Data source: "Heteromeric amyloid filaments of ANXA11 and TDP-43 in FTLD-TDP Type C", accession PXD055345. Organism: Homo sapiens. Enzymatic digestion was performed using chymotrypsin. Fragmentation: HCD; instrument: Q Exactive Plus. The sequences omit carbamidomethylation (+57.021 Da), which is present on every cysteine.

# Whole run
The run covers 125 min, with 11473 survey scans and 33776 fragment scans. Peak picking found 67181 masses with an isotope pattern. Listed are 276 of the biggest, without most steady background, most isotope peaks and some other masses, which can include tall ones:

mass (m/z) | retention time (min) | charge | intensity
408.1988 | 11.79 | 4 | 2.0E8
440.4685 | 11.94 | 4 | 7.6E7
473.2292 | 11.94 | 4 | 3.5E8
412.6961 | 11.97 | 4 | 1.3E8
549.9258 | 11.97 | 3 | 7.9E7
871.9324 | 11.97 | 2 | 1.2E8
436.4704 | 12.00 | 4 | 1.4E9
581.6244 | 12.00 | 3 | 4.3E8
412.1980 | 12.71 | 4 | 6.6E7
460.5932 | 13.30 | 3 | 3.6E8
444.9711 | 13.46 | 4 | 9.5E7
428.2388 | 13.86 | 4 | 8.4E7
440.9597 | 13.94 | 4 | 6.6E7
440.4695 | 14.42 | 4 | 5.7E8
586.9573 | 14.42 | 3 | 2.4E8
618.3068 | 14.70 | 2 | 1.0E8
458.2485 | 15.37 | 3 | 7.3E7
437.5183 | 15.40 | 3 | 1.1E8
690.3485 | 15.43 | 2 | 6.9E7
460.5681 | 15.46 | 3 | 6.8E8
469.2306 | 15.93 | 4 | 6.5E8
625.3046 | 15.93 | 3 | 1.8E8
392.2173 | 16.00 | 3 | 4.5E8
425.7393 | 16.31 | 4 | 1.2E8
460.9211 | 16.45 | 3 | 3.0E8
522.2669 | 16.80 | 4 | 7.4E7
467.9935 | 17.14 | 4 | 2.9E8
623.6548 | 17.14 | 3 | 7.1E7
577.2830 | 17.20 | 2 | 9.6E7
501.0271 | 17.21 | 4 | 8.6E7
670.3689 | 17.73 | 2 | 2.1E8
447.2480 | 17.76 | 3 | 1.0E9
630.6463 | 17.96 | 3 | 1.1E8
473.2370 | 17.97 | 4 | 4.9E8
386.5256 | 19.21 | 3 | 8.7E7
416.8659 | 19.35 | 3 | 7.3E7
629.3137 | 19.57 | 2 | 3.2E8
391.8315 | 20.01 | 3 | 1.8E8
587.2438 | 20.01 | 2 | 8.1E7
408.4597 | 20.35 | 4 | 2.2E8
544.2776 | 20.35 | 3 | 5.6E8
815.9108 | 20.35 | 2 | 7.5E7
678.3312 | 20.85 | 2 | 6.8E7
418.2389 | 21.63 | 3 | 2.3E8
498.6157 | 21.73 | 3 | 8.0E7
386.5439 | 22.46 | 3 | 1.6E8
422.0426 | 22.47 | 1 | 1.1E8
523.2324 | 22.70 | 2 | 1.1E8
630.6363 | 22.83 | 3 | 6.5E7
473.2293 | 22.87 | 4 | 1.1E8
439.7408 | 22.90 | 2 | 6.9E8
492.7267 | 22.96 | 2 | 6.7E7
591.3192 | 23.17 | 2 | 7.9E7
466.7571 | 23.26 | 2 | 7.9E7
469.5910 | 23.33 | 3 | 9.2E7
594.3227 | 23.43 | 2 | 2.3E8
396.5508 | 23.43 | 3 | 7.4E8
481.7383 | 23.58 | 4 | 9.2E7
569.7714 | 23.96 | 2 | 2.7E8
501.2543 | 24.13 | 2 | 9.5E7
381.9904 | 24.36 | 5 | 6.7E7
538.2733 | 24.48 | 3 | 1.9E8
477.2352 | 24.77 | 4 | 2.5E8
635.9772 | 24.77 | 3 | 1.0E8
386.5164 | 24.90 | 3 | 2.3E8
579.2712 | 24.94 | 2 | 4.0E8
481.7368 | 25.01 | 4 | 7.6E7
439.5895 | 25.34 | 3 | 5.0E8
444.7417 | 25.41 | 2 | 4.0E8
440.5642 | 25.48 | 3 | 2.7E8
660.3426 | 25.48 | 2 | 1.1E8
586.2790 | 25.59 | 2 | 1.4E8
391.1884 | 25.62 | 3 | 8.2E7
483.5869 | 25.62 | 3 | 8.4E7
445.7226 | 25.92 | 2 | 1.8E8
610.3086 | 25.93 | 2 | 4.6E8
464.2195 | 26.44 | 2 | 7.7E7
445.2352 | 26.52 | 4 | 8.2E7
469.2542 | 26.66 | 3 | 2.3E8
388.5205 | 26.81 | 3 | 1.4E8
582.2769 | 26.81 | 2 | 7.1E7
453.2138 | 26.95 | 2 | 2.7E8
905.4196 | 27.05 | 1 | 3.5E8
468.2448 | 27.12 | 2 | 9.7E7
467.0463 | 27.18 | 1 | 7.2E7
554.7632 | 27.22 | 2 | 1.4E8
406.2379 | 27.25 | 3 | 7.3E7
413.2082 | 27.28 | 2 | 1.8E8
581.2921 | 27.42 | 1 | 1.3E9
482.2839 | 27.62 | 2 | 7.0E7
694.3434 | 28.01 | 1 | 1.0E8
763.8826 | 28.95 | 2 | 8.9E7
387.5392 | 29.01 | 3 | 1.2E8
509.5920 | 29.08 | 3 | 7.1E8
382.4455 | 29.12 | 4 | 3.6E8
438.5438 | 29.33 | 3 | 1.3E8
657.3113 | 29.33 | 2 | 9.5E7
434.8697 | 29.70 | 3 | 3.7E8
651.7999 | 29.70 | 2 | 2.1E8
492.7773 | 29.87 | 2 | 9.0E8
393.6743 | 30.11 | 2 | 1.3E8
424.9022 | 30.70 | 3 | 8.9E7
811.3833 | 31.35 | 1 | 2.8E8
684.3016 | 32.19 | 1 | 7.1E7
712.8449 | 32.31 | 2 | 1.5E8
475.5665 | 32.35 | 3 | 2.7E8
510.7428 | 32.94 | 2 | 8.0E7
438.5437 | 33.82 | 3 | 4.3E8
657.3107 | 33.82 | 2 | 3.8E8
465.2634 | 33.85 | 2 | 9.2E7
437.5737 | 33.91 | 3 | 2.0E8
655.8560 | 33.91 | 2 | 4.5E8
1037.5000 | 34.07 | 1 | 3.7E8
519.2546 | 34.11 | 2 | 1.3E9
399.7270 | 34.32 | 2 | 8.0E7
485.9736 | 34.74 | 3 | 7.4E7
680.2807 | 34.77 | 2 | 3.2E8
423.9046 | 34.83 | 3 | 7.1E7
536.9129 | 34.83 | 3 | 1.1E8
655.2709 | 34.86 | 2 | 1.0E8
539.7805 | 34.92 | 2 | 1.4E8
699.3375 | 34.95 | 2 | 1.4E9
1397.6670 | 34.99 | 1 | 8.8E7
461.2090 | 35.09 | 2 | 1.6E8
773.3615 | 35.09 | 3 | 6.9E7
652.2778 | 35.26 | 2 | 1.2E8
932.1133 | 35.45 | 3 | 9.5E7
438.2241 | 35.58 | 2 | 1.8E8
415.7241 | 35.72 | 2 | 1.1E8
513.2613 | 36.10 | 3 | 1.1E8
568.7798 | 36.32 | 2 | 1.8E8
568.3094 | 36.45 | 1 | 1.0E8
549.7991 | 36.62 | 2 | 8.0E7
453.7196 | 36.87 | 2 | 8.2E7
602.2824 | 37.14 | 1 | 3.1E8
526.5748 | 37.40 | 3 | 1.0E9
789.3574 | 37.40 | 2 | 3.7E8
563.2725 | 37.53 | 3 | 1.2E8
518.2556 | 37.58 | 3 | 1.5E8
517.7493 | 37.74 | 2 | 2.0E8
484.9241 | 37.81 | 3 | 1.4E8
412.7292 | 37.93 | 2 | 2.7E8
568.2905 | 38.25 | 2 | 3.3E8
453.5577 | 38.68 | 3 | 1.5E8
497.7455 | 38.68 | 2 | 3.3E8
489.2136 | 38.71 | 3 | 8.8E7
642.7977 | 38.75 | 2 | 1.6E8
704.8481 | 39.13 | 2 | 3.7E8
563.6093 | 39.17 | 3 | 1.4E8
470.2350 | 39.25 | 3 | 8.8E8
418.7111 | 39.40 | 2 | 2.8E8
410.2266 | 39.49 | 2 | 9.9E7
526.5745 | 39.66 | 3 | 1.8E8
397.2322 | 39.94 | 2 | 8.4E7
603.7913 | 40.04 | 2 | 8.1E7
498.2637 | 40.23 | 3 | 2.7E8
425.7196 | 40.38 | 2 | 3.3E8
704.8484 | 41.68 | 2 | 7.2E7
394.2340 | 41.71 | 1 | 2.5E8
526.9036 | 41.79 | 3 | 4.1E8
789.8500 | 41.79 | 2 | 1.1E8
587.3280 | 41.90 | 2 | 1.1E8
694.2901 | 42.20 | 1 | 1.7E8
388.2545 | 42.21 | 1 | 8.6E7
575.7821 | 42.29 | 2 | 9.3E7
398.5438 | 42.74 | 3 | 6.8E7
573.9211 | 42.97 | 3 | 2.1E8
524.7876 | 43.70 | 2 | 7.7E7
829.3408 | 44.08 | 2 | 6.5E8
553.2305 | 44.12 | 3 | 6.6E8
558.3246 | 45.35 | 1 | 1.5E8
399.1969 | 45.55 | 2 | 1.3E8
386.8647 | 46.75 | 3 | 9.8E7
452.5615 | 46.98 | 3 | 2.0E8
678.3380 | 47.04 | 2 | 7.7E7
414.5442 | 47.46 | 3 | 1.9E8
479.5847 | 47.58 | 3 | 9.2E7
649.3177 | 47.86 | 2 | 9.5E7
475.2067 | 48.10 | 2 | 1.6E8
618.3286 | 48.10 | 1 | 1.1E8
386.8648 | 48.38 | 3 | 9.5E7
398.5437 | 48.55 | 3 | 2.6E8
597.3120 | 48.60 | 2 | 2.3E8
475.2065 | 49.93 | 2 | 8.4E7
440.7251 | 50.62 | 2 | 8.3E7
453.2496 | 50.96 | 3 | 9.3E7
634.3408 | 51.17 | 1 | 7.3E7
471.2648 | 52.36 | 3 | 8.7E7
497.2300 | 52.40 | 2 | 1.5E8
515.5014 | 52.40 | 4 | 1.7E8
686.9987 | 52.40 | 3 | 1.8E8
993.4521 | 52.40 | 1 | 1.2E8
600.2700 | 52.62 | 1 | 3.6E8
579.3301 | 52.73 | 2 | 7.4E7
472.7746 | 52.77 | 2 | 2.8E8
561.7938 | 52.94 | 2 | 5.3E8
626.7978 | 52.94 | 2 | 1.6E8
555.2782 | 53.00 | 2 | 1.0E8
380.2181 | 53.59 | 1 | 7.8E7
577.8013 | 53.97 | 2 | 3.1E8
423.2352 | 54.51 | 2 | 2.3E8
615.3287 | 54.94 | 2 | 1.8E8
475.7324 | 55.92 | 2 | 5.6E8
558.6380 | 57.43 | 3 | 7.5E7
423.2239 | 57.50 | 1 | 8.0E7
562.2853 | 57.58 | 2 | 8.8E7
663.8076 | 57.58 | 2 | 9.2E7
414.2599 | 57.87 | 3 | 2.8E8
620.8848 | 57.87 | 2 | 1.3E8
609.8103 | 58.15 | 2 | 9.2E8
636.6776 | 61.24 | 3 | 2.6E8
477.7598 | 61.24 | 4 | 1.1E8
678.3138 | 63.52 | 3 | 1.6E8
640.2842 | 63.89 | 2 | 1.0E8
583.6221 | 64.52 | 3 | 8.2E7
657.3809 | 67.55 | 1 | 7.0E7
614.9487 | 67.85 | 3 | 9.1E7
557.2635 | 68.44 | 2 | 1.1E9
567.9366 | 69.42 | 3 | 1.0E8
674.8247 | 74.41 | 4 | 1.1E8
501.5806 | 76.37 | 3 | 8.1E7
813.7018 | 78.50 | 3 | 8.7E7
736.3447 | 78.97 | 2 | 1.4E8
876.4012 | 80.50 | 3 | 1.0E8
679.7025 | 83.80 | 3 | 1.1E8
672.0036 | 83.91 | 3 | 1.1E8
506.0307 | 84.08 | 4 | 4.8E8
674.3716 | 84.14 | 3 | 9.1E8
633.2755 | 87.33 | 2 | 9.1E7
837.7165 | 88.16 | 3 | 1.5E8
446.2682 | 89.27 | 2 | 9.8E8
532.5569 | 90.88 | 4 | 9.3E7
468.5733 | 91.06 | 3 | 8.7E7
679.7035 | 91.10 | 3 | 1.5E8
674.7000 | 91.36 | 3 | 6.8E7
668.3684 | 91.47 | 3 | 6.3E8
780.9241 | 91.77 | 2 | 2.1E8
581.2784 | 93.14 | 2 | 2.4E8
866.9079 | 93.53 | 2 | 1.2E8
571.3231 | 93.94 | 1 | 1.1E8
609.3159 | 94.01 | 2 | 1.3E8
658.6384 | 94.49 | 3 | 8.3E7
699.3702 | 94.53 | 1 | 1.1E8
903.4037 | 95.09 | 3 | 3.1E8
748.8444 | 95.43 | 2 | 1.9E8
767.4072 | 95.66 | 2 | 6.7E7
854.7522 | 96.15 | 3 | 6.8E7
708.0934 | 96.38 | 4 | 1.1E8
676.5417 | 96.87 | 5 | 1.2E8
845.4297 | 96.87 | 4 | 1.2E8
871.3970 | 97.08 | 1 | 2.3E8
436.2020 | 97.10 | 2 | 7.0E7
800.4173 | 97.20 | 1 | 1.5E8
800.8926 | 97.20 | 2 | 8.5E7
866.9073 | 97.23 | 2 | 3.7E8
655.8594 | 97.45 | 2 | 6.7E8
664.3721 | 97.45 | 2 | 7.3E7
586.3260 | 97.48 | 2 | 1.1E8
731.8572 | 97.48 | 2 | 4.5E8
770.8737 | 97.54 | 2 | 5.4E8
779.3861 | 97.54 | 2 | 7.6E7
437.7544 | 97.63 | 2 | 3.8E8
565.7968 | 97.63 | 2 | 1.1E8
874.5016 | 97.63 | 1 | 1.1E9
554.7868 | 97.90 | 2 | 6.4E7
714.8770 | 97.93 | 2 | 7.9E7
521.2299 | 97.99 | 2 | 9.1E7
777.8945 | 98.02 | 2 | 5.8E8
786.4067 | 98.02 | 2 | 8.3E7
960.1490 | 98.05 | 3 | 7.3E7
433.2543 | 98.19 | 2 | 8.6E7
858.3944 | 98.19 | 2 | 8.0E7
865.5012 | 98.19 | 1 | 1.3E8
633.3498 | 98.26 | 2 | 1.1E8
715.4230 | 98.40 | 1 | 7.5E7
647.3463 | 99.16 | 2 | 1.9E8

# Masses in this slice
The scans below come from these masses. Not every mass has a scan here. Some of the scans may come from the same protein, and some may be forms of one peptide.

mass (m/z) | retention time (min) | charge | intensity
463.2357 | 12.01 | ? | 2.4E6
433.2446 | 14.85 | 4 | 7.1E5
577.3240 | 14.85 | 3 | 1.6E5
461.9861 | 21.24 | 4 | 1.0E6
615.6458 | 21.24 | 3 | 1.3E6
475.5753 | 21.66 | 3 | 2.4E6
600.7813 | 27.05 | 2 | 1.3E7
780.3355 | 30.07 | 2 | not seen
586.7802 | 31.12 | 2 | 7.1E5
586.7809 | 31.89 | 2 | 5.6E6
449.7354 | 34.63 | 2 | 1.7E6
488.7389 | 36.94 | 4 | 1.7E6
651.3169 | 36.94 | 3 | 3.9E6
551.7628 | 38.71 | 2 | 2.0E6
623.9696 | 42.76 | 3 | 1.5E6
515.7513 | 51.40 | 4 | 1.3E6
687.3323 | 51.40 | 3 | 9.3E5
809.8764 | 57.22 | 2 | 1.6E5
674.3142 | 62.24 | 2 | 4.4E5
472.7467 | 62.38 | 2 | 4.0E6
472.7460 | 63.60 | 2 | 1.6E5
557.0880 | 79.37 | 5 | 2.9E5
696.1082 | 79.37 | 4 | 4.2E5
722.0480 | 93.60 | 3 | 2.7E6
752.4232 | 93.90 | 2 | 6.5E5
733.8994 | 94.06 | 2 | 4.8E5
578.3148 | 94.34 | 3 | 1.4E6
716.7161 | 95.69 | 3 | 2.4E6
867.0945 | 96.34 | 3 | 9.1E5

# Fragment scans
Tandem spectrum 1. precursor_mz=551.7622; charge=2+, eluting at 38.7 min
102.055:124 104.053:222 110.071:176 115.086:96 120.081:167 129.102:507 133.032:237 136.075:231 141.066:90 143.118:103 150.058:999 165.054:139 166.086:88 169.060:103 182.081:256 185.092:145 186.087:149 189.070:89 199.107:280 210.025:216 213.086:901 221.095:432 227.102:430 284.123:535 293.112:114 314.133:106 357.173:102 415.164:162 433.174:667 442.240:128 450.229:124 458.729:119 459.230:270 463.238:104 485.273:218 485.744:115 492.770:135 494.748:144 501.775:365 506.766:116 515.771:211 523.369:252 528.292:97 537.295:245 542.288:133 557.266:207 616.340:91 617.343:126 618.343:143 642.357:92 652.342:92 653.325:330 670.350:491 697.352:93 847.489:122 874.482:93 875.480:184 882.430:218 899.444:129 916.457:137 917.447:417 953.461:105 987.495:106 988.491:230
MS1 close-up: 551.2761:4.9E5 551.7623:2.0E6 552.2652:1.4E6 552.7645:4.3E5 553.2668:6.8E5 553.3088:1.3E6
Assigned peaks:
- 150.058: y1
- 221.095: y2
- 433.174: y4
- 186.087: b2
- 442.240: b4
- 557.266: b5
- 670.350: b6
- 882.430: b8
- 953.461: b9
- 415.164: y4-H2O
- 169.060: b2-NH3
- 652.342: b6-H2O
- 653.325: b6-NH3
- 642.357: a6
- 284.123: internal-PDA
- 357.173: internal-QDL
- 485.273: internal-KQDL
- 104.053: immonium M
Likeliest peptide: ANKQDLPDAM
How sure: 99%

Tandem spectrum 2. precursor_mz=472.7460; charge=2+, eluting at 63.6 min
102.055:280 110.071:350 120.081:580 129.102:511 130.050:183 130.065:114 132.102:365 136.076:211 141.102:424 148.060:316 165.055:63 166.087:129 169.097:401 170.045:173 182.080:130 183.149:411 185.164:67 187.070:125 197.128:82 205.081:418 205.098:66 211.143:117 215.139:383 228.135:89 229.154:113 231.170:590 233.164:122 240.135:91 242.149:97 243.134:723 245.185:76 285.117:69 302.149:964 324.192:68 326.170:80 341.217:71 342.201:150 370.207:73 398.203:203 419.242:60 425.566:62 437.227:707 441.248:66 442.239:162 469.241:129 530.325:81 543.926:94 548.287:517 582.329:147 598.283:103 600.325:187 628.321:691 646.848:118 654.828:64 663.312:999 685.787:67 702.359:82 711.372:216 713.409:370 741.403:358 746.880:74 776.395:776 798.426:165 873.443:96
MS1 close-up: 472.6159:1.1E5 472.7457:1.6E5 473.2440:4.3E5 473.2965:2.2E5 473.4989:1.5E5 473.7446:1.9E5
Assigned peaks:
- 132.102: y1
- 419.242: y3
- 548.287: y4
- 663.312: y5
- 776.395: y6
- 873.443: y7
- 437.227: y7 2+
- 169.097: b2
- 141.102: a2
- 326.170: internal-PLD
- 102.055: immonium E
Likeliest peptide: APLDERML
How sure: 99%

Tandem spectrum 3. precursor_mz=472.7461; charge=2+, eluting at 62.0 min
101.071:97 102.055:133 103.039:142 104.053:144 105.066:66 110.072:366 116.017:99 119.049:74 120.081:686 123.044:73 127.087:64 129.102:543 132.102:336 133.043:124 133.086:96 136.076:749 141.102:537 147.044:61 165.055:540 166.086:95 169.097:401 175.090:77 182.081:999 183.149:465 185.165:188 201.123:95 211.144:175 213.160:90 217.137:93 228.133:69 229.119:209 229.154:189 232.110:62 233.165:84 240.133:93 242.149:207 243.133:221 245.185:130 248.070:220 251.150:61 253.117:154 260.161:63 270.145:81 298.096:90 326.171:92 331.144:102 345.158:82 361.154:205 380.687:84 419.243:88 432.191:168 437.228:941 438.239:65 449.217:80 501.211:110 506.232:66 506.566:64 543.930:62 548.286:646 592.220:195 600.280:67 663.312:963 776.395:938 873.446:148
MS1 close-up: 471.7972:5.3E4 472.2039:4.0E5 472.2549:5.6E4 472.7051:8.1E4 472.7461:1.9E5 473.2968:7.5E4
Same precursor as scan 2, but 2 min earlier. Recurring here: that scan's b2, y1, y3, y4, y5, y6, y7 and y7 2+.
Assigned peaks:
- 132.102: y1
- 419.243: y3
- 548.286: y4
- 663.312: y5
- 776.395: y6
- 873.446: y7
- 437.228: y7 2+
- 169.097: b2
- 141.102: a2
- 326.171: internal-PLD
- 102.055: immonium E
- 104.053: immonium M
Likeliest peptide: APLDERML
How sure: 99%

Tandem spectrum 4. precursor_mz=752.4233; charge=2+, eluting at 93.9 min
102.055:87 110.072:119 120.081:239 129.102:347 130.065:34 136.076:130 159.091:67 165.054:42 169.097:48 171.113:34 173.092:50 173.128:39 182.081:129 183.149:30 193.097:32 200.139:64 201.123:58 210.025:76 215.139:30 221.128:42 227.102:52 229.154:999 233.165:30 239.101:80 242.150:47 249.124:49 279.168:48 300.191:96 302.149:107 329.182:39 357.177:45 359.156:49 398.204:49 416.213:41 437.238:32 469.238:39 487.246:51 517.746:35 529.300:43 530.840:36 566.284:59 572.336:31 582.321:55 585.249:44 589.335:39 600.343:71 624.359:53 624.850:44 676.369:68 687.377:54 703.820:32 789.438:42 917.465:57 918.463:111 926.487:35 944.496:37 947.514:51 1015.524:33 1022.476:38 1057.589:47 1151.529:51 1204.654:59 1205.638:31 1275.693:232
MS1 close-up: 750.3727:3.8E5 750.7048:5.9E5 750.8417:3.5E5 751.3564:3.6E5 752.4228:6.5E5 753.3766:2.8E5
Assigned peaks:
- 229.154: y2
- 300.191: y3
- 329.182: b3
- 416.213: b4
- 487.246: b5
- 944.496: b9
- 1057.589: b10
- 529.300: b10 2+
- 1204.654: b11
- 1275.693: b12
- 398.204: b4-H2O
- 469.238: b5-H2O
- 582.321: b6-H2O
- 926.487: b9-H2O
- 102.055: a1
- 173.092: a2
- 169.097: internal-AP
- 173.128: internal-IS-CO
- 200.139: internal-AK
- 201.123: internal-IS
- 120.081: immonium F
Likeliest peptide: (+42.01)-SAKSAISKEIFAPL
How sure: 99%

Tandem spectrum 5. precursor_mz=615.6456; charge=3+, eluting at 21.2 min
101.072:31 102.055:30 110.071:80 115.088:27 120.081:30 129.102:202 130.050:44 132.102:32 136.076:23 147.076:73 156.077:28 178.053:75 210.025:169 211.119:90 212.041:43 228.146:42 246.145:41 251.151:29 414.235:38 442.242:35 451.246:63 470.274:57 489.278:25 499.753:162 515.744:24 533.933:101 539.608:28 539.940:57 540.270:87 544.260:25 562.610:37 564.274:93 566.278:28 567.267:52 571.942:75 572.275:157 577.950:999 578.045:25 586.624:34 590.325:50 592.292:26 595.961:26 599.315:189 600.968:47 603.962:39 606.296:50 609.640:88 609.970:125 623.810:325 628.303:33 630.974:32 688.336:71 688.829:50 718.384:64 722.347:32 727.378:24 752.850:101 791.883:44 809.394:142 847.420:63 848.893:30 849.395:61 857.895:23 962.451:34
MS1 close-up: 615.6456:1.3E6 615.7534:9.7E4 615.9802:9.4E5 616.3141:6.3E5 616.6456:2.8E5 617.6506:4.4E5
Assigned peaks:
- 132.102: y1
- 246.145: y2
- 489.278: y4
- 590.325: y5
- 718.384: y6
- 847.420: y7
- 962.451: y8
- 623.810: y10 2+
- 688.336: y11 2+
- 752.850: y12 2+
- 809.394: y13 2+
- 228.146: b2
- 470.274: b4
- 599.315: b5
- 727.378: b6
- 442.242: b7 2+
- 499.753: b8 2+
- 564.274: b9 2+
- 628.303: b10 2+
- 722.347: b12 2+
- 211.119: b2-NH3
- 791.883: b13-NH3 2+
- 848.893: b14-NH3 2+
- 609.640: precursor-H2O 3+
- 609.970: precursor-NH3 3+
- 101.072: immonium Q
- 102.055: immonium E
Likeliest peptide: ARLEEQRDEQTSRNL
How sure: 99%

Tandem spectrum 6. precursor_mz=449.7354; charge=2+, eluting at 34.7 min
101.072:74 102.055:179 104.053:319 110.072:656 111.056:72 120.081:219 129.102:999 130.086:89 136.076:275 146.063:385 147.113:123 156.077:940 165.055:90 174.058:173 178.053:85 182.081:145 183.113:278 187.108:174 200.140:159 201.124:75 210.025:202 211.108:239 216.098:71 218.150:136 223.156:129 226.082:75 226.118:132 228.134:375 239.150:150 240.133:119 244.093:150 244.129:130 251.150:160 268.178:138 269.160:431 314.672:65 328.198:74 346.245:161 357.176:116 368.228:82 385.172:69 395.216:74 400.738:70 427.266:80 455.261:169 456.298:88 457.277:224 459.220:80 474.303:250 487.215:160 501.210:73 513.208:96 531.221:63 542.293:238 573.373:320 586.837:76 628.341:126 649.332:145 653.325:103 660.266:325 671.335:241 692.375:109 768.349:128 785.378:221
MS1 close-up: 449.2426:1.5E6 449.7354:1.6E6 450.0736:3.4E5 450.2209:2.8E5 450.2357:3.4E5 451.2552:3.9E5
Assigned peaks:
- 156.077: y1
- 269.160: y2
- 368.228: y3
- 455.261: y4
- 542.293: y5
- 671.335: y6
- 785.378: y7
- 228.134: b2
- 357.176: b3
- 251.150: y2-H2O
- 653.325: y6-H2O
- 768.349: y7-NH3
- 211.108: b2-NH3
- 200.140: a2
- 102.055: immonium E
- 110.072: immonium H
Likeliest peptide: LNESSVLH
How sure: 99%

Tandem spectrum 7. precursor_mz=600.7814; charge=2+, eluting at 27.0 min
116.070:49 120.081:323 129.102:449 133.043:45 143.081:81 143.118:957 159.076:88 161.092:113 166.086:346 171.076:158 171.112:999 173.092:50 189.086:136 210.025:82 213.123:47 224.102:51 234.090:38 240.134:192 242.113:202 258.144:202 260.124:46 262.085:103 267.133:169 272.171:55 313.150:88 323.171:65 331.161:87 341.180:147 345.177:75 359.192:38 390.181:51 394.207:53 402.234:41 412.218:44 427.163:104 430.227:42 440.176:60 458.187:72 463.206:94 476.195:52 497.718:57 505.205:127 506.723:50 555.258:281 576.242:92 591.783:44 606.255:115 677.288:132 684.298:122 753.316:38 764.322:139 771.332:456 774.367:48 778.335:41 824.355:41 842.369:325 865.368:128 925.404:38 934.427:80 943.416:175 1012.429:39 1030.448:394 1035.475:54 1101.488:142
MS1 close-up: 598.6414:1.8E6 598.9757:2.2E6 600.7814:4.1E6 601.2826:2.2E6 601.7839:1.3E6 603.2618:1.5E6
Assigned peaks:
- 166.086: y1
- 267.133: y2
- 427.163: y3
- 555.258: y4
- 684.298: y5
- 771.332: y6
- 842.369: y7
- 943.416: y8
- 1030.448: y9
- 1101.488: y10
- 171.112: b2
- 258.144: b3
- 359.192: b4
- 430.227: b5
- 934.427: b9
- 1035.475: b10
- 753.316: y6-H2O
- 824.355: y7-H2O
- 925.404: y8-H2O
- 463.206: y8-H2O 2+
- 1012.429: y9-H2O
- 506.723: y9-H2O 2+
- 240.134: b3-H2O
- 341.180: b4-H2O
- 412.218: b5-H2O
- 143.118: a2
- 402.234: a5
- 159.076: internal-AS
- 161.092: internal-ST-CO
- 171.076: internal-ST-H2O
- 173.092: internal-TA
- 189.086: internal-ST
- 234.090: internal-CT-CO
- 242.113: internal-AST-H2O
- 260.124: internal-AST
- 262.085: internal-CT
- 331.161: internal-ASTA
- 345.177: internal-SEK
- 390.181: internal-KCT
- 505.205: internal-SEKC
- 120.081: immonium F
- 133.043: immonium C(cam)
Likeliest peptide: VASTASEKCTF
How sure: 99%

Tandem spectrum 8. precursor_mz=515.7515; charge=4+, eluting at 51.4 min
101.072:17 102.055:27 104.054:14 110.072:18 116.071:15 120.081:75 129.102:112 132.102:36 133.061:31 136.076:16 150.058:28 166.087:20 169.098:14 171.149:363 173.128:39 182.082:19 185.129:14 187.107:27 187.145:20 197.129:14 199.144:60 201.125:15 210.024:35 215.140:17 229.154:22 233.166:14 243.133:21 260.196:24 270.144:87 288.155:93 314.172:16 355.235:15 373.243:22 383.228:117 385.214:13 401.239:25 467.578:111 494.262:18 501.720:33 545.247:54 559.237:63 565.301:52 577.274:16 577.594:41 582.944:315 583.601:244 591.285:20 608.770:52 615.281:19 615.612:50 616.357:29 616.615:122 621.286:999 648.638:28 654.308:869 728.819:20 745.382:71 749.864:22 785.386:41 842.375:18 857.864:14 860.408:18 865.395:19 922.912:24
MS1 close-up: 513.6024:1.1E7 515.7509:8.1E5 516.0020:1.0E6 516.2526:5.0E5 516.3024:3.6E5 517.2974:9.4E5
Assigned peaks:
- 132.102: y1
- 745.382: y6
- 860.408: y7
- 565.301: y9 2+
- 467.578: y11 3+
- 582.944: y14 3+
- 621.286: y15 3+
- 654.308: y16 3+
- 199.144: b2
- 314.172: b3
- 243.133: y2-H2O
- 749.864: y12-NH3 2+
- 785.386: y13-NH3 2+
- 865.395: y14-NH3 2+
- 922.912: y15-NH3 2+
- 171.149: a2
- 101.072: immonium Q
- 102.055: immonium E
Likeliest peptide: VVDCADRDRIDEARQEL
How sure: 99%

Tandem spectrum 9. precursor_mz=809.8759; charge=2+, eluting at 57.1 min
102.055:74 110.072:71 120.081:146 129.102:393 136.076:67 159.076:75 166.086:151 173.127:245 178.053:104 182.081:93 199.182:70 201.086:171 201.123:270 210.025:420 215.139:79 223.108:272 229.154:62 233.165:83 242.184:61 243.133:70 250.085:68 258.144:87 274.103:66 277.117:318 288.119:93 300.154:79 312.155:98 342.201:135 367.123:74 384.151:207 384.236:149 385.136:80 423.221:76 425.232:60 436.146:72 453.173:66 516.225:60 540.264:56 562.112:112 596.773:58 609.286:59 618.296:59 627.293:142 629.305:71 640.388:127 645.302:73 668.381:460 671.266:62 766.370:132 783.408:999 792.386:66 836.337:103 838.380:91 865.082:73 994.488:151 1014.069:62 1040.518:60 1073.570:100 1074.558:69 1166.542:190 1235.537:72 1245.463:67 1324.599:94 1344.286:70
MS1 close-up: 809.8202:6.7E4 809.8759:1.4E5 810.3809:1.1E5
Assigned peaks:
- 166.086: y1
- 836.337: y8
- 1235.537: y12
- 384.236: b3
- 668.381: b6
- 783.408: b7
- 994.488: b9
- 1166.542: b11
- 627.293: b12 2+
- 1324.599: b13
- 277.117: y2-H2O
- 766.370: b7-NH3
- 618.296: b12-H2O 2+
- 640.388: a6
- 274.103: internal-DSA
- 288.119: internal-SAE
- 384.151: internal-DPNG
- 102.055: immonium E
- 120.081: immonium F
Likeliest peptide: RQVNGIDPNGDSAEF
How sure: 99%

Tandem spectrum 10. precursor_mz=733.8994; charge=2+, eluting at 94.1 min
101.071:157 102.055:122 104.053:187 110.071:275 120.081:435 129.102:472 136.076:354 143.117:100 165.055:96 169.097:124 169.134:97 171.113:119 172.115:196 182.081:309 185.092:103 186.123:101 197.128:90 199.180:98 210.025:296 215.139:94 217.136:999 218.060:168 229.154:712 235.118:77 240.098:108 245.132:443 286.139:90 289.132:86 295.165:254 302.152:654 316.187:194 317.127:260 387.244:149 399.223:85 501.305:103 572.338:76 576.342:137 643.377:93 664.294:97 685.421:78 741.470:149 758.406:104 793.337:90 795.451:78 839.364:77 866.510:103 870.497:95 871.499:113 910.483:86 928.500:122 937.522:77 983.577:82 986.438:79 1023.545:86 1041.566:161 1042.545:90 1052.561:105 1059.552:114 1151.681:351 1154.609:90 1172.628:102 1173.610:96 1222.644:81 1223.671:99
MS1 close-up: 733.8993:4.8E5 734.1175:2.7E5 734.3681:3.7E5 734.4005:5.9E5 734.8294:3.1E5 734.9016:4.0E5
Assigned peaks:
- 182.081: y1
- 295.165: y2
- 795.451: y7
- 866.510: y8
- 937.522: y9
- 1052.561: y10
- 1222.644: y12
- 245.132: b2
- 302.152: b3
- 1059.552: b11
- 1172.628: b12
- 1154.609: b12-H2O
- 217.136: a2
- 286.139: internal-GLD
- 316.187: internal-TTI
- 399.223: internal-LGLD
- 104.053: immonium M
- 136.076: immonium Y
Likeliest peptide: MLGLDAAGKTTILY
How sure: 99%

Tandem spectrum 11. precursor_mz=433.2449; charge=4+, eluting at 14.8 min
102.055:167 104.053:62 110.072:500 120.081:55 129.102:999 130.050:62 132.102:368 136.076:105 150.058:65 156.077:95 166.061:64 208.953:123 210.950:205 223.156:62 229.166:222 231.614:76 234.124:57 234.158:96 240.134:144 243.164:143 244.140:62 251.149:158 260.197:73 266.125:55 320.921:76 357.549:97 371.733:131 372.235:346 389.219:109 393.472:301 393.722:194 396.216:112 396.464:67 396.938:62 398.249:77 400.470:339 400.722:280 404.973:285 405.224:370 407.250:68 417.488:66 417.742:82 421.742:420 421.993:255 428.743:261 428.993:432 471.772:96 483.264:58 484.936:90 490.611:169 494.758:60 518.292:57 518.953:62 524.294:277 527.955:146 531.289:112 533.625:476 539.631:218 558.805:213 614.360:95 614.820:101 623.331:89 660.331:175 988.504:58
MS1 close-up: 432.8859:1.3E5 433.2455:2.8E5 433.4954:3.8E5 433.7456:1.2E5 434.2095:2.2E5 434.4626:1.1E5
Assigned peaks:
- 132.102: y1
- 531.289: y4
- 660.331: y5
- 988.504: y8
- 494.758: y8 2+
- 558.805: y9 2+
- 623.331: y10 2+
- 244.140: b2
- 372.235: b3
- 243.164: b4 2+
- 614.360: b5
- 371.733: b6 2+
- 407.250: b7 2+
- 471.772: b8 2+
- 357.549: b9 3+
- 490.611: b12 3+
- 533.625: b13 3+
- 234.158: b4-H2O 2+
- 398.249: b7-H2O 2+
- 428.743: precursor-H2O 4+
- 102.055: immonium E
- 428.993: precursor-H2O 4+ 13C
Likeliest peptide: RSKLEKAEKERNEL
How sure: 99%

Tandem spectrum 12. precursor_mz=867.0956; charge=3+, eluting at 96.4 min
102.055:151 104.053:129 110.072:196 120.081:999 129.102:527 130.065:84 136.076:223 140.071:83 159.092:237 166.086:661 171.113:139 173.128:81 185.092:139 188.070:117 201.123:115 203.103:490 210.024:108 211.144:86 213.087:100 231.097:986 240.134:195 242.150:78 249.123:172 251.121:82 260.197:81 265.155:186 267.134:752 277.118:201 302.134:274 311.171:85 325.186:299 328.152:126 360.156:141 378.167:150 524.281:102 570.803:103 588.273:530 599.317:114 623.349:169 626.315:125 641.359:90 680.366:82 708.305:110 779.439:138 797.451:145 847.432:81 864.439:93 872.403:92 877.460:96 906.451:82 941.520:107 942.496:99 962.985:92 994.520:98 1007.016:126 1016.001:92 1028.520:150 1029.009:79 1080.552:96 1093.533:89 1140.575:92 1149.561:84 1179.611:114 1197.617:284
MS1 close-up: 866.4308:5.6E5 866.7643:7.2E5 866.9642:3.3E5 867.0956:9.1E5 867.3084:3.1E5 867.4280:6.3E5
Assigned peaks: no ion series assigned
Likeliest peptide: unidentified

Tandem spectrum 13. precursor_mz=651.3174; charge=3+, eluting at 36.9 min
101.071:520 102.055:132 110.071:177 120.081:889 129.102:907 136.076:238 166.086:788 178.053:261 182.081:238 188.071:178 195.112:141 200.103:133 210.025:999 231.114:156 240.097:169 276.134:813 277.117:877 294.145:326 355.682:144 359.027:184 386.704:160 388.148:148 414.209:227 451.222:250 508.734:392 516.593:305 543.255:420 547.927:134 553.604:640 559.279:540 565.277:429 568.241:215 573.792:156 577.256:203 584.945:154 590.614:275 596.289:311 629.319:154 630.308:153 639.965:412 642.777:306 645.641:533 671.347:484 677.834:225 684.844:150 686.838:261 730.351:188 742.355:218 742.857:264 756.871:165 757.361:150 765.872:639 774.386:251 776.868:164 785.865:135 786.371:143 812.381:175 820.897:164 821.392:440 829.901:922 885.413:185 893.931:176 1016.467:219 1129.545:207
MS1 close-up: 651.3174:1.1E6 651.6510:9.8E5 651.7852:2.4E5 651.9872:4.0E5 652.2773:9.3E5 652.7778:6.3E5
Assigned peaks:
- 166.086: y1
- 294.145: y2
- 414.209: b4
- 543.255: b5
- 671.347: b6
- 386.704: b7 2+
- 451.222: b8 2+
- 1016.467: b9
- 508.734: b9 2+
- 1129.545: b10
- 565.277: b10 2+
- 629.319: b11 2+
- 686.838: b12 2+
- 730.351: b13 2+
- 765.872: b14 2+
- 829.901: b15 2+
- 893.931: b16 2+
- 276.134: y2-H2O
- 277.117: y2-NH3
- 677.834: b12-H2O 2+
- 756.871: b14-H2O 2+
- 757.361: b14-NH3 2+
- 820.897: b15-H2O 2+
- 821.392: b15-NH3 2+
- 885.413: b16-NH3 2+
- 645.641: precursor-NH3 3+
- 200.103: internal-AQ
- 101.071: immonium Q
- 102.055: immonium E
- 120.081: immonium F
Likeliest peptide: GRAEEKTEDLKN(+0.98)SAQQF
How sure: 95%

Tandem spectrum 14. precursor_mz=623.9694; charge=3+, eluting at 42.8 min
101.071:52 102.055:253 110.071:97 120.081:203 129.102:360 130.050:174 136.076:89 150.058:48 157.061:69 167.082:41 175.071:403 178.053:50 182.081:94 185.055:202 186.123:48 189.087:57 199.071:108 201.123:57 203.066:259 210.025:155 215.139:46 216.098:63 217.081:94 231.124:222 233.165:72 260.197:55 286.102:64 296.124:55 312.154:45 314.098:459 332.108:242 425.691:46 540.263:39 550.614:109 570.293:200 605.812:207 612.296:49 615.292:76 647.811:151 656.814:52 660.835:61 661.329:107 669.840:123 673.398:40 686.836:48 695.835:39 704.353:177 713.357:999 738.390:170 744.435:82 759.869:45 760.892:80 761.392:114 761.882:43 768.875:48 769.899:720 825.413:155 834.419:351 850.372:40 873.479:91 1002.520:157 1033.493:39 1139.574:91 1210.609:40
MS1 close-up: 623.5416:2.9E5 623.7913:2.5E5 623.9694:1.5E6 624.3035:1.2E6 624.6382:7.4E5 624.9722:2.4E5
Assigned peaks:
- 260.197: y2
- 673.398: y5
- 744.435: y6
- 873.479: y7
- 1002.520: y8
- 1139.574: y9
- 570.293: y9 2+
- 1210.609: y10
- 605.812: y10 2+
- 669.840: y11 2+
- 713.357: y12 2+
- 769.899: y13 2+
- 834.419: y14 2+
- 203.066: b2
- 332.108: b3
- 660.835: y11-H2O 2+
- 661.329: y11-NH3 2+
- 704.353: y12-H2O 2+
- 760.892: y13-H2O 2+
- 761.392: y13-NH3 2+
- 825.413: y14-H2O 2+
- 185.055: b2-H2O
- 314.098: b3-H2O
- 850.372: b8-H2O
- 425.691: b8-H2O 2+
- 175.071: a2
- 189.087: internal-SE-CO
- 199.071: internal-SE-H2O
- 201.123: internal-LS
- 216.098: internal-SQ
- 217.081: internal-SE
- 101.071: immonium Q
- 102.055: immonium E
- 110.071: immonium H
Likeliest peptide: DSELSQAHEEAQREKL
How sure: 99%

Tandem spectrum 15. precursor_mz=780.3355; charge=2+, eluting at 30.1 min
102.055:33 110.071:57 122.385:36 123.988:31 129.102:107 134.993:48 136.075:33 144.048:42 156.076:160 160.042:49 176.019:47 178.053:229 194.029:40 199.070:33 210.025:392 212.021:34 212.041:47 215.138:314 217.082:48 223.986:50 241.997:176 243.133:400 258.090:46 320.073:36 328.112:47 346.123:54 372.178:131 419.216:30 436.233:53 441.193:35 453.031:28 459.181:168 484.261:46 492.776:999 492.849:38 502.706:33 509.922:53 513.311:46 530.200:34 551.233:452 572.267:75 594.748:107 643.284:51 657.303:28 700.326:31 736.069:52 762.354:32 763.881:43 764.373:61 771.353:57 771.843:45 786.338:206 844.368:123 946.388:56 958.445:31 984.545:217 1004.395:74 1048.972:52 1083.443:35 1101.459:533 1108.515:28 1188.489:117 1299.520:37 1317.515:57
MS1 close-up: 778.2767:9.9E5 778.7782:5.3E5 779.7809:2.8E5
Assigned peaks:
- 156.076: y1
- 459.181: y4
- 572.267: y5
- 700.326: y6
- 844.368: y8
- 1004.395: y9
- 502.706: y9 2+
- 1101.459: y10
- 551.233: y10 2+
- 1188.489: y11
- 594.748: y11 2+
- 243.133: b2
- 372.178: b3
- 1083.443: y10-H2O
- 1299.520: y12-H2O
- 441.193: b4-H2O
- 215.138: a2
- 199.070: internal-ES-H2O
- 217.082: internal-ES
- 258.090: internal-PC
- 328.112: internal-EES-H2O
- 346.123: internal-EES
- 530.200: internal-PCGSQ
- 643.284: internal-PCGSQI
- 102.055: immonium E
- 110.071: immonium H
Likeliest peptide: LEESPCGSQISSEH
How sure: 99%

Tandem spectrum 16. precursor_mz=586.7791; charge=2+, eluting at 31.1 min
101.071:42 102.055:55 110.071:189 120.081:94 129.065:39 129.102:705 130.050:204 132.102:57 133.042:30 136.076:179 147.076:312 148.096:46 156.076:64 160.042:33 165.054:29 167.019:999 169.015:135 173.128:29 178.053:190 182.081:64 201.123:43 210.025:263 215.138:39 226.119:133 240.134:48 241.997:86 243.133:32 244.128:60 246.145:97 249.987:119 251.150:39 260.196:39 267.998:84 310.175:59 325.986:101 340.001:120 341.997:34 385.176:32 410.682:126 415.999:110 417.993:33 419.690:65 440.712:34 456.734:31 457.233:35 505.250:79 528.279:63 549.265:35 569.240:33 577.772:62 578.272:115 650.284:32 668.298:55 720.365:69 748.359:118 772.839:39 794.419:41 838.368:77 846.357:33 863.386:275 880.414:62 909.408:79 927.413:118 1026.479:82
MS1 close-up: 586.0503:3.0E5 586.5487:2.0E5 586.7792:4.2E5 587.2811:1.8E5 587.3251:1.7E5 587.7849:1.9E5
Assigned peaks:
- 147.076: y1
- 246.145: y2
- 668.298: b7
- 385.176: b8 2+
- 927.413: b10
- 1026.479: b11
- 129.065: y1-H2O
- 130.050: y1-NH3
- 650.284: b7-H2O
- 838.368: b9-H2O
- 419.690: b9-H2O 2+
- 909.408: b10-H2O
- 577.772: precursor-H2O 2+
- 578.272: precursor-NH3 2+
- 101.071: immonium Q
- 110.071: immonium H
Likeliest peptide: HSAADSVTSAVQ
How sure: 90%

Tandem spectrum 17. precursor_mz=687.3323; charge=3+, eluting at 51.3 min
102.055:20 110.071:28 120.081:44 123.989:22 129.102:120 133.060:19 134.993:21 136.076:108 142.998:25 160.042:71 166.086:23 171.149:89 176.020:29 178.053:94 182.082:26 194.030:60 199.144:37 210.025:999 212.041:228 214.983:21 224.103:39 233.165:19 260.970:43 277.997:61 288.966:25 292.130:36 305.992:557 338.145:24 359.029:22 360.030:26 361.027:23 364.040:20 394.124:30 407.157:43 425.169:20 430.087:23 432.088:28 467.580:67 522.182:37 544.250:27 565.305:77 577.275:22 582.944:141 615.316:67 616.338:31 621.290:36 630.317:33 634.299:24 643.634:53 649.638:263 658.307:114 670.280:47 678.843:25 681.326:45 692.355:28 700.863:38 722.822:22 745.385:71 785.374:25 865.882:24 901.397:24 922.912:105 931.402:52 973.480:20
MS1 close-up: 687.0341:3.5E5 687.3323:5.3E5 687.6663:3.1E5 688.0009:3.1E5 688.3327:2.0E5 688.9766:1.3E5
Same neutral mass as scan 8, in a different charge state and at about the same time. Recurring here: scan 8's b2, y6, y9 2+, y14 3+ and y15 3+.
Assigned peaks:
- 616.338: y5
- 745.385: y6
- 973.480: y8
- 565.305: y9 2+
- 700.863: y11 2+
- 582.944: y14 3+
- 621.290: y15 3+
- 199.144: b2
- 931.402: b8
- 544.250: b9 2+
- 658.307: b11 2+
- 722.822: b12 2+
- 692.355: y11-NH3 2+
- 785.374: y13-NH3 2+
- 922.912: y15-NH3 2+
- 171.149: a2
- 681.326: precursor-H2O 3+
- 102.055: immonium E
Likeliest peptide: VVDCADRDRIDEARQEL
How sure: 90%

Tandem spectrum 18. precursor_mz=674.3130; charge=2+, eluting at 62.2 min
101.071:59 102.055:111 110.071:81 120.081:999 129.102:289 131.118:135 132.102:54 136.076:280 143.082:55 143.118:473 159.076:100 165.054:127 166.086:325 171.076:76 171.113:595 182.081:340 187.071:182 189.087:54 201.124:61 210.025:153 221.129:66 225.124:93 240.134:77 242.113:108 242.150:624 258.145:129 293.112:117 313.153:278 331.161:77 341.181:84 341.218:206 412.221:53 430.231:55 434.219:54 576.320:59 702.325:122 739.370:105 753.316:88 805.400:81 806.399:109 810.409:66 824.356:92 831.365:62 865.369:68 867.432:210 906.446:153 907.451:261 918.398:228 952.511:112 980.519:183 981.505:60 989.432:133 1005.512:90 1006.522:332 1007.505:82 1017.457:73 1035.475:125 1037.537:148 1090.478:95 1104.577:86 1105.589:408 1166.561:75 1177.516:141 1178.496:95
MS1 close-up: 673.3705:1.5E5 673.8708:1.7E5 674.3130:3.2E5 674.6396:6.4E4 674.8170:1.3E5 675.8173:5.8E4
Relative to scan 7, the neutral mass is about 147.06 Da heavier. The peaks in common include that scan's b2, b3, b5, b10 and y1. Shifted by that mass: scan 7's y4 to 702.325 (y5 here), y5 to 831.365 (y6 here), y6 to 918.398 (y7 here), y7 to 989.432 (y8 here), y8 to 1090.478 (y9 here).
Assigned peaks:
- 166.086: y1
- 313.153: y2
- 702.325: y5
- 831.365: y6
- 918.398: y7
- 989.432: y8
- 1090.478: y9
- 1177.516: y10
- 171.113: b2
- 258.145: b3
- 430.231: b5
- 1035.475: b10
- 240.134: b3-H2O
- 341.181: b4-H2O
- 412.221: b5-H2O
- 1017.457: b10-H2O
- 143.118: a2
- 331.161: internal-ASTA
- 102.055: immonium E
- 120.081: immonium F
Likeliest peptide: VASTASEKCTFF
How sure: 99%

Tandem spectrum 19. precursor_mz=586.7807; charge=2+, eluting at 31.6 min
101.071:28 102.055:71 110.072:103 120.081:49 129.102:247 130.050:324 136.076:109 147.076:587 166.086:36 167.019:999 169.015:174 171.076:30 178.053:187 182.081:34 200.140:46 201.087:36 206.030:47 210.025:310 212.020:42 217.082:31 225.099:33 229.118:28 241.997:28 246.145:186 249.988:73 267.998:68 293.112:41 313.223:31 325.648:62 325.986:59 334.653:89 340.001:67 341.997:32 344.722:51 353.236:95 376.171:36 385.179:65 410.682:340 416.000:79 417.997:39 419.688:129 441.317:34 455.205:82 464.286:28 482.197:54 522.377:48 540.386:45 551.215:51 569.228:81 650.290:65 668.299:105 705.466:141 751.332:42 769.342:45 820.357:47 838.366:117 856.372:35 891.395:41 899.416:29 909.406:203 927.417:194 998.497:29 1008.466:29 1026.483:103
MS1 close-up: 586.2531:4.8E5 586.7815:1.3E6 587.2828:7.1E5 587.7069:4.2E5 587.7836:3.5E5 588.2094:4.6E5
The same precursor as scan 16. Recurring here: that scan's b7, b8 2+, b10, b11, y1 and y2.
Assigned peaks:
- 147.076: y1
- 246.145: y2
- 225.099: b2
- 482.197: b5
- 569.228: b6
- 668.299: b7
- 334.653: b7 2+
- 769.342: b8
- 385.179: b8 2+
- 856.372: b9
- 927.417: b10
- 1026.483: b11
- 130.050: y1-NH3
- 229.118: y2-NH3
- 551.215: b6-H2O
- 650.290: b7-H2O
- 325.648: b7-H2O 2+
- 751.332: b8-H2O
- 376.171: b8-H2O 2+
- 838.366: b9-H2O
- 419.688: b9-H2O 2+
- 909.406: b10-H2O
- 455.205: b10-H2O 2+
- 1008.466: b11-H2O
- 899.416: a10
- 101.071: immonium Q
- 110.072: immonium H
Likeliest peptide: HSAADSVTSAVQ
How sure: 99%

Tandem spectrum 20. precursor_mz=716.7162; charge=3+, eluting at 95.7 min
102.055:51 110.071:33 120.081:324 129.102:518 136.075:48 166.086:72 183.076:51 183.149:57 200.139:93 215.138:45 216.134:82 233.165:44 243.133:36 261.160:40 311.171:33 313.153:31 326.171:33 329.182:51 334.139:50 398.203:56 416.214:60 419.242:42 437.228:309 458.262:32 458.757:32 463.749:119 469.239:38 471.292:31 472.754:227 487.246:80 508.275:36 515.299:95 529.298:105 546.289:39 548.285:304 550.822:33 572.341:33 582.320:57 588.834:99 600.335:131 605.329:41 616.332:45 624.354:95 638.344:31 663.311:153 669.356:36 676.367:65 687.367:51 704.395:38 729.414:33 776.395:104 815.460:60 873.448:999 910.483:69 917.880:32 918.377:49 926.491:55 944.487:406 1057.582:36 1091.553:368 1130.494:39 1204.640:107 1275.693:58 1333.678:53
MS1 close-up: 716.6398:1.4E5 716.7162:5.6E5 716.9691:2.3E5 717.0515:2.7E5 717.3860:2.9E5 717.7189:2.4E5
Against scan 4, the neutral mass is about 644.29 Da heavier. Shared peaks include scan 4's b3, b4, b5, b10, b10 2+ and b12. Moved by the same mass: scan 4's y2 to 873.448 (y7 here).
Assigned peaks:
- 419.242: y3
- 548.285: y4
- 663.311: y5
- 776.395: y6
- 873.448: y7
- 437.228: y7 2+
- 1091.553: y9
- 1333.678: y11
- 910.483: y16 2+
- 329.182: b3
- 416.214: b4
- 487.246: b5
- 600.335: b6
- 687.367: b7
- 815.460: b8
- 472.754: b9 2+
- 1057.582: b10
- 529.298: b10 2+
- 1275.693: b12
- 638.344: b12 2+
- 183.076: b2-H2O
- 311.171: b3-H2O
- 398.203: b4-H2O
- 469.239: b5-H2O
- 582.320: b6-H2O
- 669.356: b7-H2O
- 926.491: b9-H2O
- 463.749: b9-H2O 2+
- 102.055: a1
- 572.341: a6
- 200.139: internal-AK
- 215.138: internal-EI-CO
- 216.134: internal-KS
- 233.165: internal-IF-CO
- 243.133: internal-EI
- 261.160: internal-IF
- 326.171: internal-PLD
- 458.262: internal-ISKE
- 120.081: immonium F
Likeliest peptide: (+42.01)-SAKSAISKEIFAPLDERML
How sure: 99%

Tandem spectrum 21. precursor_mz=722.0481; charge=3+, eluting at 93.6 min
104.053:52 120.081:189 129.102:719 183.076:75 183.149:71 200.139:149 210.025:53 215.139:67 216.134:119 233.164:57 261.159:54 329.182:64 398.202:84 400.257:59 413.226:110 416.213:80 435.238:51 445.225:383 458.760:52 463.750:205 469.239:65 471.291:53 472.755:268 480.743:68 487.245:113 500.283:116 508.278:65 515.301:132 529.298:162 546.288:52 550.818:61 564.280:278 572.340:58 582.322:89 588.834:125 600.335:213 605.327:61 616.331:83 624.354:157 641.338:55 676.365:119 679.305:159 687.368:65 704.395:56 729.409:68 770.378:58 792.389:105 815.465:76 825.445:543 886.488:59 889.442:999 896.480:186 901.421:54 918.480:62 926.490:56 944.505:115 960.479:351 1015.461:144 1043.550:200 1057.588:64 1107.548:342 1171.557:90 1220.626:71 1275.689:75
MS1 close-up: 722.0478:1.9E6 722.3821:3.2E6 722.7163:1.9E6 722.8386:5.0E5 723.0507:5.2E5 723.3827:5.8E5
Relative to scan 20, this peptide measures about 16.00 Da heavier. Shared peaks include that scan's b5, b6, b7, b8, b9 2+, b10, b10 2+ and b12. Shifted by that mass: scan 20's y3 to 435.238, y4 to 564.280, y5 to 679.305, y6 to 792.389, y7 to 889.442.
Assigned peaks:
- 435.238: y3
- 564.280: y4
- 679.305: y5
- 792.389: y6
- 889.442: y7
- 445.225: y7 2+
- 960.479: y8
- 480.743: y8 2+
- 1107.548: y9
- 1220.626: y10
- 918.480: y16 2+
- 329.182: b3
- 416.213: b4
- 487.245: b5
- 600.335: b6
- 687.368: b7
- 815.465: b8
- 944.505: b9
- 472.755: b9 2+
- 1057.588: b10
- 529.298: b10 2+
- 1275.689: b12
- 215.139: y2-CH4SO
- 500.283: y4-CH4SO
- 825.445: y7-CH4SO
- 413.226: y7-CH4SO 2+
- 896.480: y8-CH4SO
- 1043.550: y9-CH4SO
- 183.076: b2-H2O
- 398.202: b4-H2O
- 469.239: b5-H2O
- 582.322: b6-H2O
- 926.490: b9-H2O
- 463.750: b9-H2O 2+
- 572.340: a6
- 200.139: internal-AK
- 216.134: internal-KS
- 233.164: internal-IF-CO
- 261.159: internal-IF
- 400.257: internal-KSAI
- 104.053: immonium M
- 120.081: immonium F
Likeliest peptide: (+42.01)-SAKSAISKEIFAPLDERM(+15.99)L
How sure: 99%
Another precursor seems to contribute: AAMGVNMETARFF, 2+, precursor 722.84. Ions: y5 641.338, y6 770.378, y7 901.421, y8 1015.461, y10 1171.557

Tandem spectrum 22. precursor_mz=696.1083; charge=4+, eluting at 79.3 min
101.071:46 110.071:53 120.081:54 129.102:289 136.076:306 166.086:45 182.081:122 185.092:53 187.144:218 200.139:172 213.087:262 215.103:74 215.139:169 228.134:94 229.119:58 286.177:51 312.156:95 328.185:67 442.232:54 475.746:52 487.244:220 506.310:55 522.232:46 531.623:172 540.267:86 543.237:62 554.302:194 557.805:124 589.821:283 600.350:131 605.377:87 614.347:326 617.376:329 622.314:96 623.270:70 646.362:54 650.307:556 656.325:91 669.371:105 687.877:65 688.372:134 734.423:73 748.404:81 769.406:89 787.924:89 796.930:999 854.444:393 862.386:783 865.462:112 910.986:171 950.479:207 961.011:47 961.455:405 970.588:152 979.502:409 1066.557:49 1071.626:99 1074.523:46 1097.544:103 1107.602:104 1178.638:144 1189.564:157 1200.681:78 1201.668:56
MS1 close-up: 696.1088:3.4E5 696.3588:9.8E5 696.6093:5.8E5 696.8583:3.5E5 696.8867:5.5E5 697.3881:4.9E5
Assigned peaks:
- 166.086: y1
- 617.376: y5
- 970.588: y8
- 1071.626: y9
- 1200.681: y10
- 669.371: y11 2+
- 748.404: y13 2+
- 796.930: y14 2+
- 531.623: y14 3+
- 854.444: y15 2+
- 910.986: y16 2+
- 1066.557: y19 2+
- 487.244: b4
- 650.307: b5
- 862.386: b7
- 961.455: b8
- 1189.564: b10
- 600.350: y5-NH3
- 787.924: y14-H2O 2+
- 120.081: b2-NH3 2+
- 622.314: a5
- 185.092: internal-PS
- 213.087: internal-PD
- 215.103: internal-DV
- 229.119: internal-ID
- 312.156: internal-PDV
- 328.185: internal-DVI
- 522.232: internal-PSAHE
- 540.267: internal-PDVID
- 101.071: immonium Q
- 110.071: immonium H
- 136.076: immonium Y
Likeliest peptide: RVCAYPDVIDPSAHETPKQPVVRF
How sure: 99%
Another precursor seems to contribute: TLAKNMEVRAIF, 2+, precursor 696.89. Ions: b2 215.139, b3 286.177, y4 506.310, y5 605.377, y6 734.423, y7 865.462, y8 979.502, y9 1107.602, y10 1178.638

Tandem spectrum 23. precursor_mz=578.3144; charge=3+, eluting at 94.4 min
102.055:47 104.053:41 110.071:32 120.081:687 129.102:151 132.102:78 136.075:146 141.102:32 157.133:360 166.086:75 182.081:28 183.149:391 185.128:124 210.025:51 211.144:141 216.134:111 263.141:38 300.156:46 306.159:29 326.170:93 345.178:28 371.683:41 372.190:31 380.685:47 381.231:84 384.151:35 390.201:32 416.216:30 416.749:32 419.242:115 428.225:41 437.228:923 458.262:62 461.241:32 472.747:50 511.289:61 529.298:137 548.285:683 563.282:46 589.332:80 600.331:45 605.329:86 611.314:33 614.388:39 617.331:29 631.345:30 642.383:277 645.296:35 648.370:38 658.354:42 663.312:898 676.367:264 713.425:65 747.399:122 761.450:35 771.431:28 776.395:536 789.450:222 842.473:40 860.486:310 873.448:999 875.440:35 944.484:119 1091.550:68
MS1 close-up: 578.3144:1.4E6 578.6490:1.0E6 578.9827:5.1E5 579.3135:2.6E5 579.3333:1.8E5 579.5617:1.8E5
Against scan 3, this peptide measures about 788.44 Da heavier. Recurring here: scan 3's y1, y3, y4, y5, y6, y7 and y7 2+.
Assigned peaks:
- 132.102: y1
- 263.141: y2
- 419.242: y3
- 548.285: y4
- 663.312: y5
- 776.395: y6
- 873.448: y7
- 437.228: y7 2+
- 944.484: y8
- 472.747: y8 2+
- 1091.550: y9
- 185.128: b2
- 529.298: b5
- 642.383: b6
- 789.450: b7
- 860.486: b8
- 645.296: y5-H2O
- 428.225: y7-H2O 2+
- 511.289: b5-H2O
- 771.431: b7-H2O
- 842.473: b8-H2O
- 157.133: a2
- 614.388: a6
- 761.450: a7
- 183.149: internal-PL-CO
- 211.144: internal-PL
- 216.134: internal-SK
- 326.170: internal-PLD
- 345.178: internal-SKE
- 372.190: internal-EIF-H2O
- 390.201: internal-EIF
- 458.262: internal-ISKE
- 461.241: internal-EIFA
- 611.314: internal-PLDER
- 102.055: immonium E
- 104.053: immonium M
- 120.081: immonium F
Likeliest peptide: AISKEIFAPLDERML
How sure: 99%

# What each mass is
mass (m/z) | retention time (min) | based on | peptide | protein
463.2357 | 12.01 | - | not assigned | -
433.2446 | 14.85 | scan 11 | RSKLEKAEKERNEL | MYO18A
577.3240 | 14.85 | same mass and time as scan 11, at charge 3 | RSKLEKAEKERNEL | MYO18A
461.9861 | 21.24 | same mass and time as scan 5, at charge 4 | ARLEEQRDEQTSRNL | MYO18A
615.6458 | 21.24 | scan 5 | ARLEEQRDEQTSRNL | MYO18A
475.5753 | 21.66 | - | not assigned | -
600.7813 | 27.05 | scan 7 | VASTASEKCTF | STXBP6
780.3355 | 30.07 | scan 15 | LEESPCGSQISSEH | WDR47
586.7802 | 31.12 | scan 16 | HSAADSVTSAVQ | STXBP6
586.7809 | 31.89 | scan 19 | HSAADSVTSAVQ | STXBP6
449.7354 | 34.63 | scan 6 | LNESSVLH | MYO18A
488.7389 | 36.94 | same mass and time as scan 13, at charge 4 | GRAEEKTEDLKN(+0.98)SAQQF | STXBP6
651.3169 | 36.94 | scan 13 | GRAEEKTEDLKN(+0.98)SAQQF | STXBP6
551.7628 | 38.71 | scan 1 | ANKQDLPDAM | ARF6
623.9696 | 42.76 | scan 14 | DSELSQAHEEAQREKL | MYO18A
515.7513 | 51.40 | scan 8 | VVDCADRDRIDEARQEL | ARF6
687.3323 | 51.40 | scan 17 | VVDCADRDRIDEARQEL | ARF6
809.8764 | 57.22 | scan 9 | RQVNGIDPNGDSAEF | STXBP6
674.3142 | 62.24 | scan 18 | VASTASEKCTFF | STXBP6
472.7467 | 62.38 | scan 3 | APLDERML | STXBP6
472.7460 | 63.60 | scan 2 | APLDERML | STXBP6
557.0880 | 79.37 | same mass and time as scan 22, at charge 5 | RVCAYPDVIDPSAHETPKQPVVRF | WDR47
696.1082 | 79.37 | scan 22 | RVCAYPDVIDPSAHETPKQPVVRF | WDR47
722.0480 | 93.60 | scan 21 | (+42.01)-SAKSAISKEIFAPLDERM(+15.99)L | STXBP6
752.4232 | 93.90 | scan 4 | (+42.01)-SAKSAISKEIFAPL | STXBP6
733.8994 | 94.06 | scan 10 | MLGLDAAGKTTILY | ARF6
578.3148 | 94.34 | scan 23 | AISKEIFAPLDERML | STXBP6
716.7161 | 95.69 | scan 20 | (+42.01)-SAKSAISKEIFAPLDERML | STXBP6
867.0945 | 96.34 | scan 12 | not assigned | -

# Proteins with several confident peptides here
- Scans 1, 8, 10 and 17: 3 peptides of ADP-ribosylation factor 6 (ARF6, P62330). These scans cover residues 18-31, 87-103 and 121-130 of its 175 residues.
- Scans 2, 3, 4, 7, 9, 13, 16, 18, 19, 20, 21 and 23: 9 peptides of Syntaxin-binding protein 6 (STXBP6, Q8NFX7). These scans cover residues 2-20, 86-100, 112-123, 156-167 and 181-197 of its 210 residues.
- Scans 5, 6, 11 and 14: 4 peptides of Unconventional myosin-XVIIIa (MYO18A, Q92614). These scans cover residues 416-423, 1178-1192, 1267-1280 and 1464-1479 of its 2054 residues.
- Scans 15 and 22: 2 peptides of WD repeat-containing protein 47 (WDR47, O94967). These scans cover residues 555-568 and 631-654 of its 919 residues.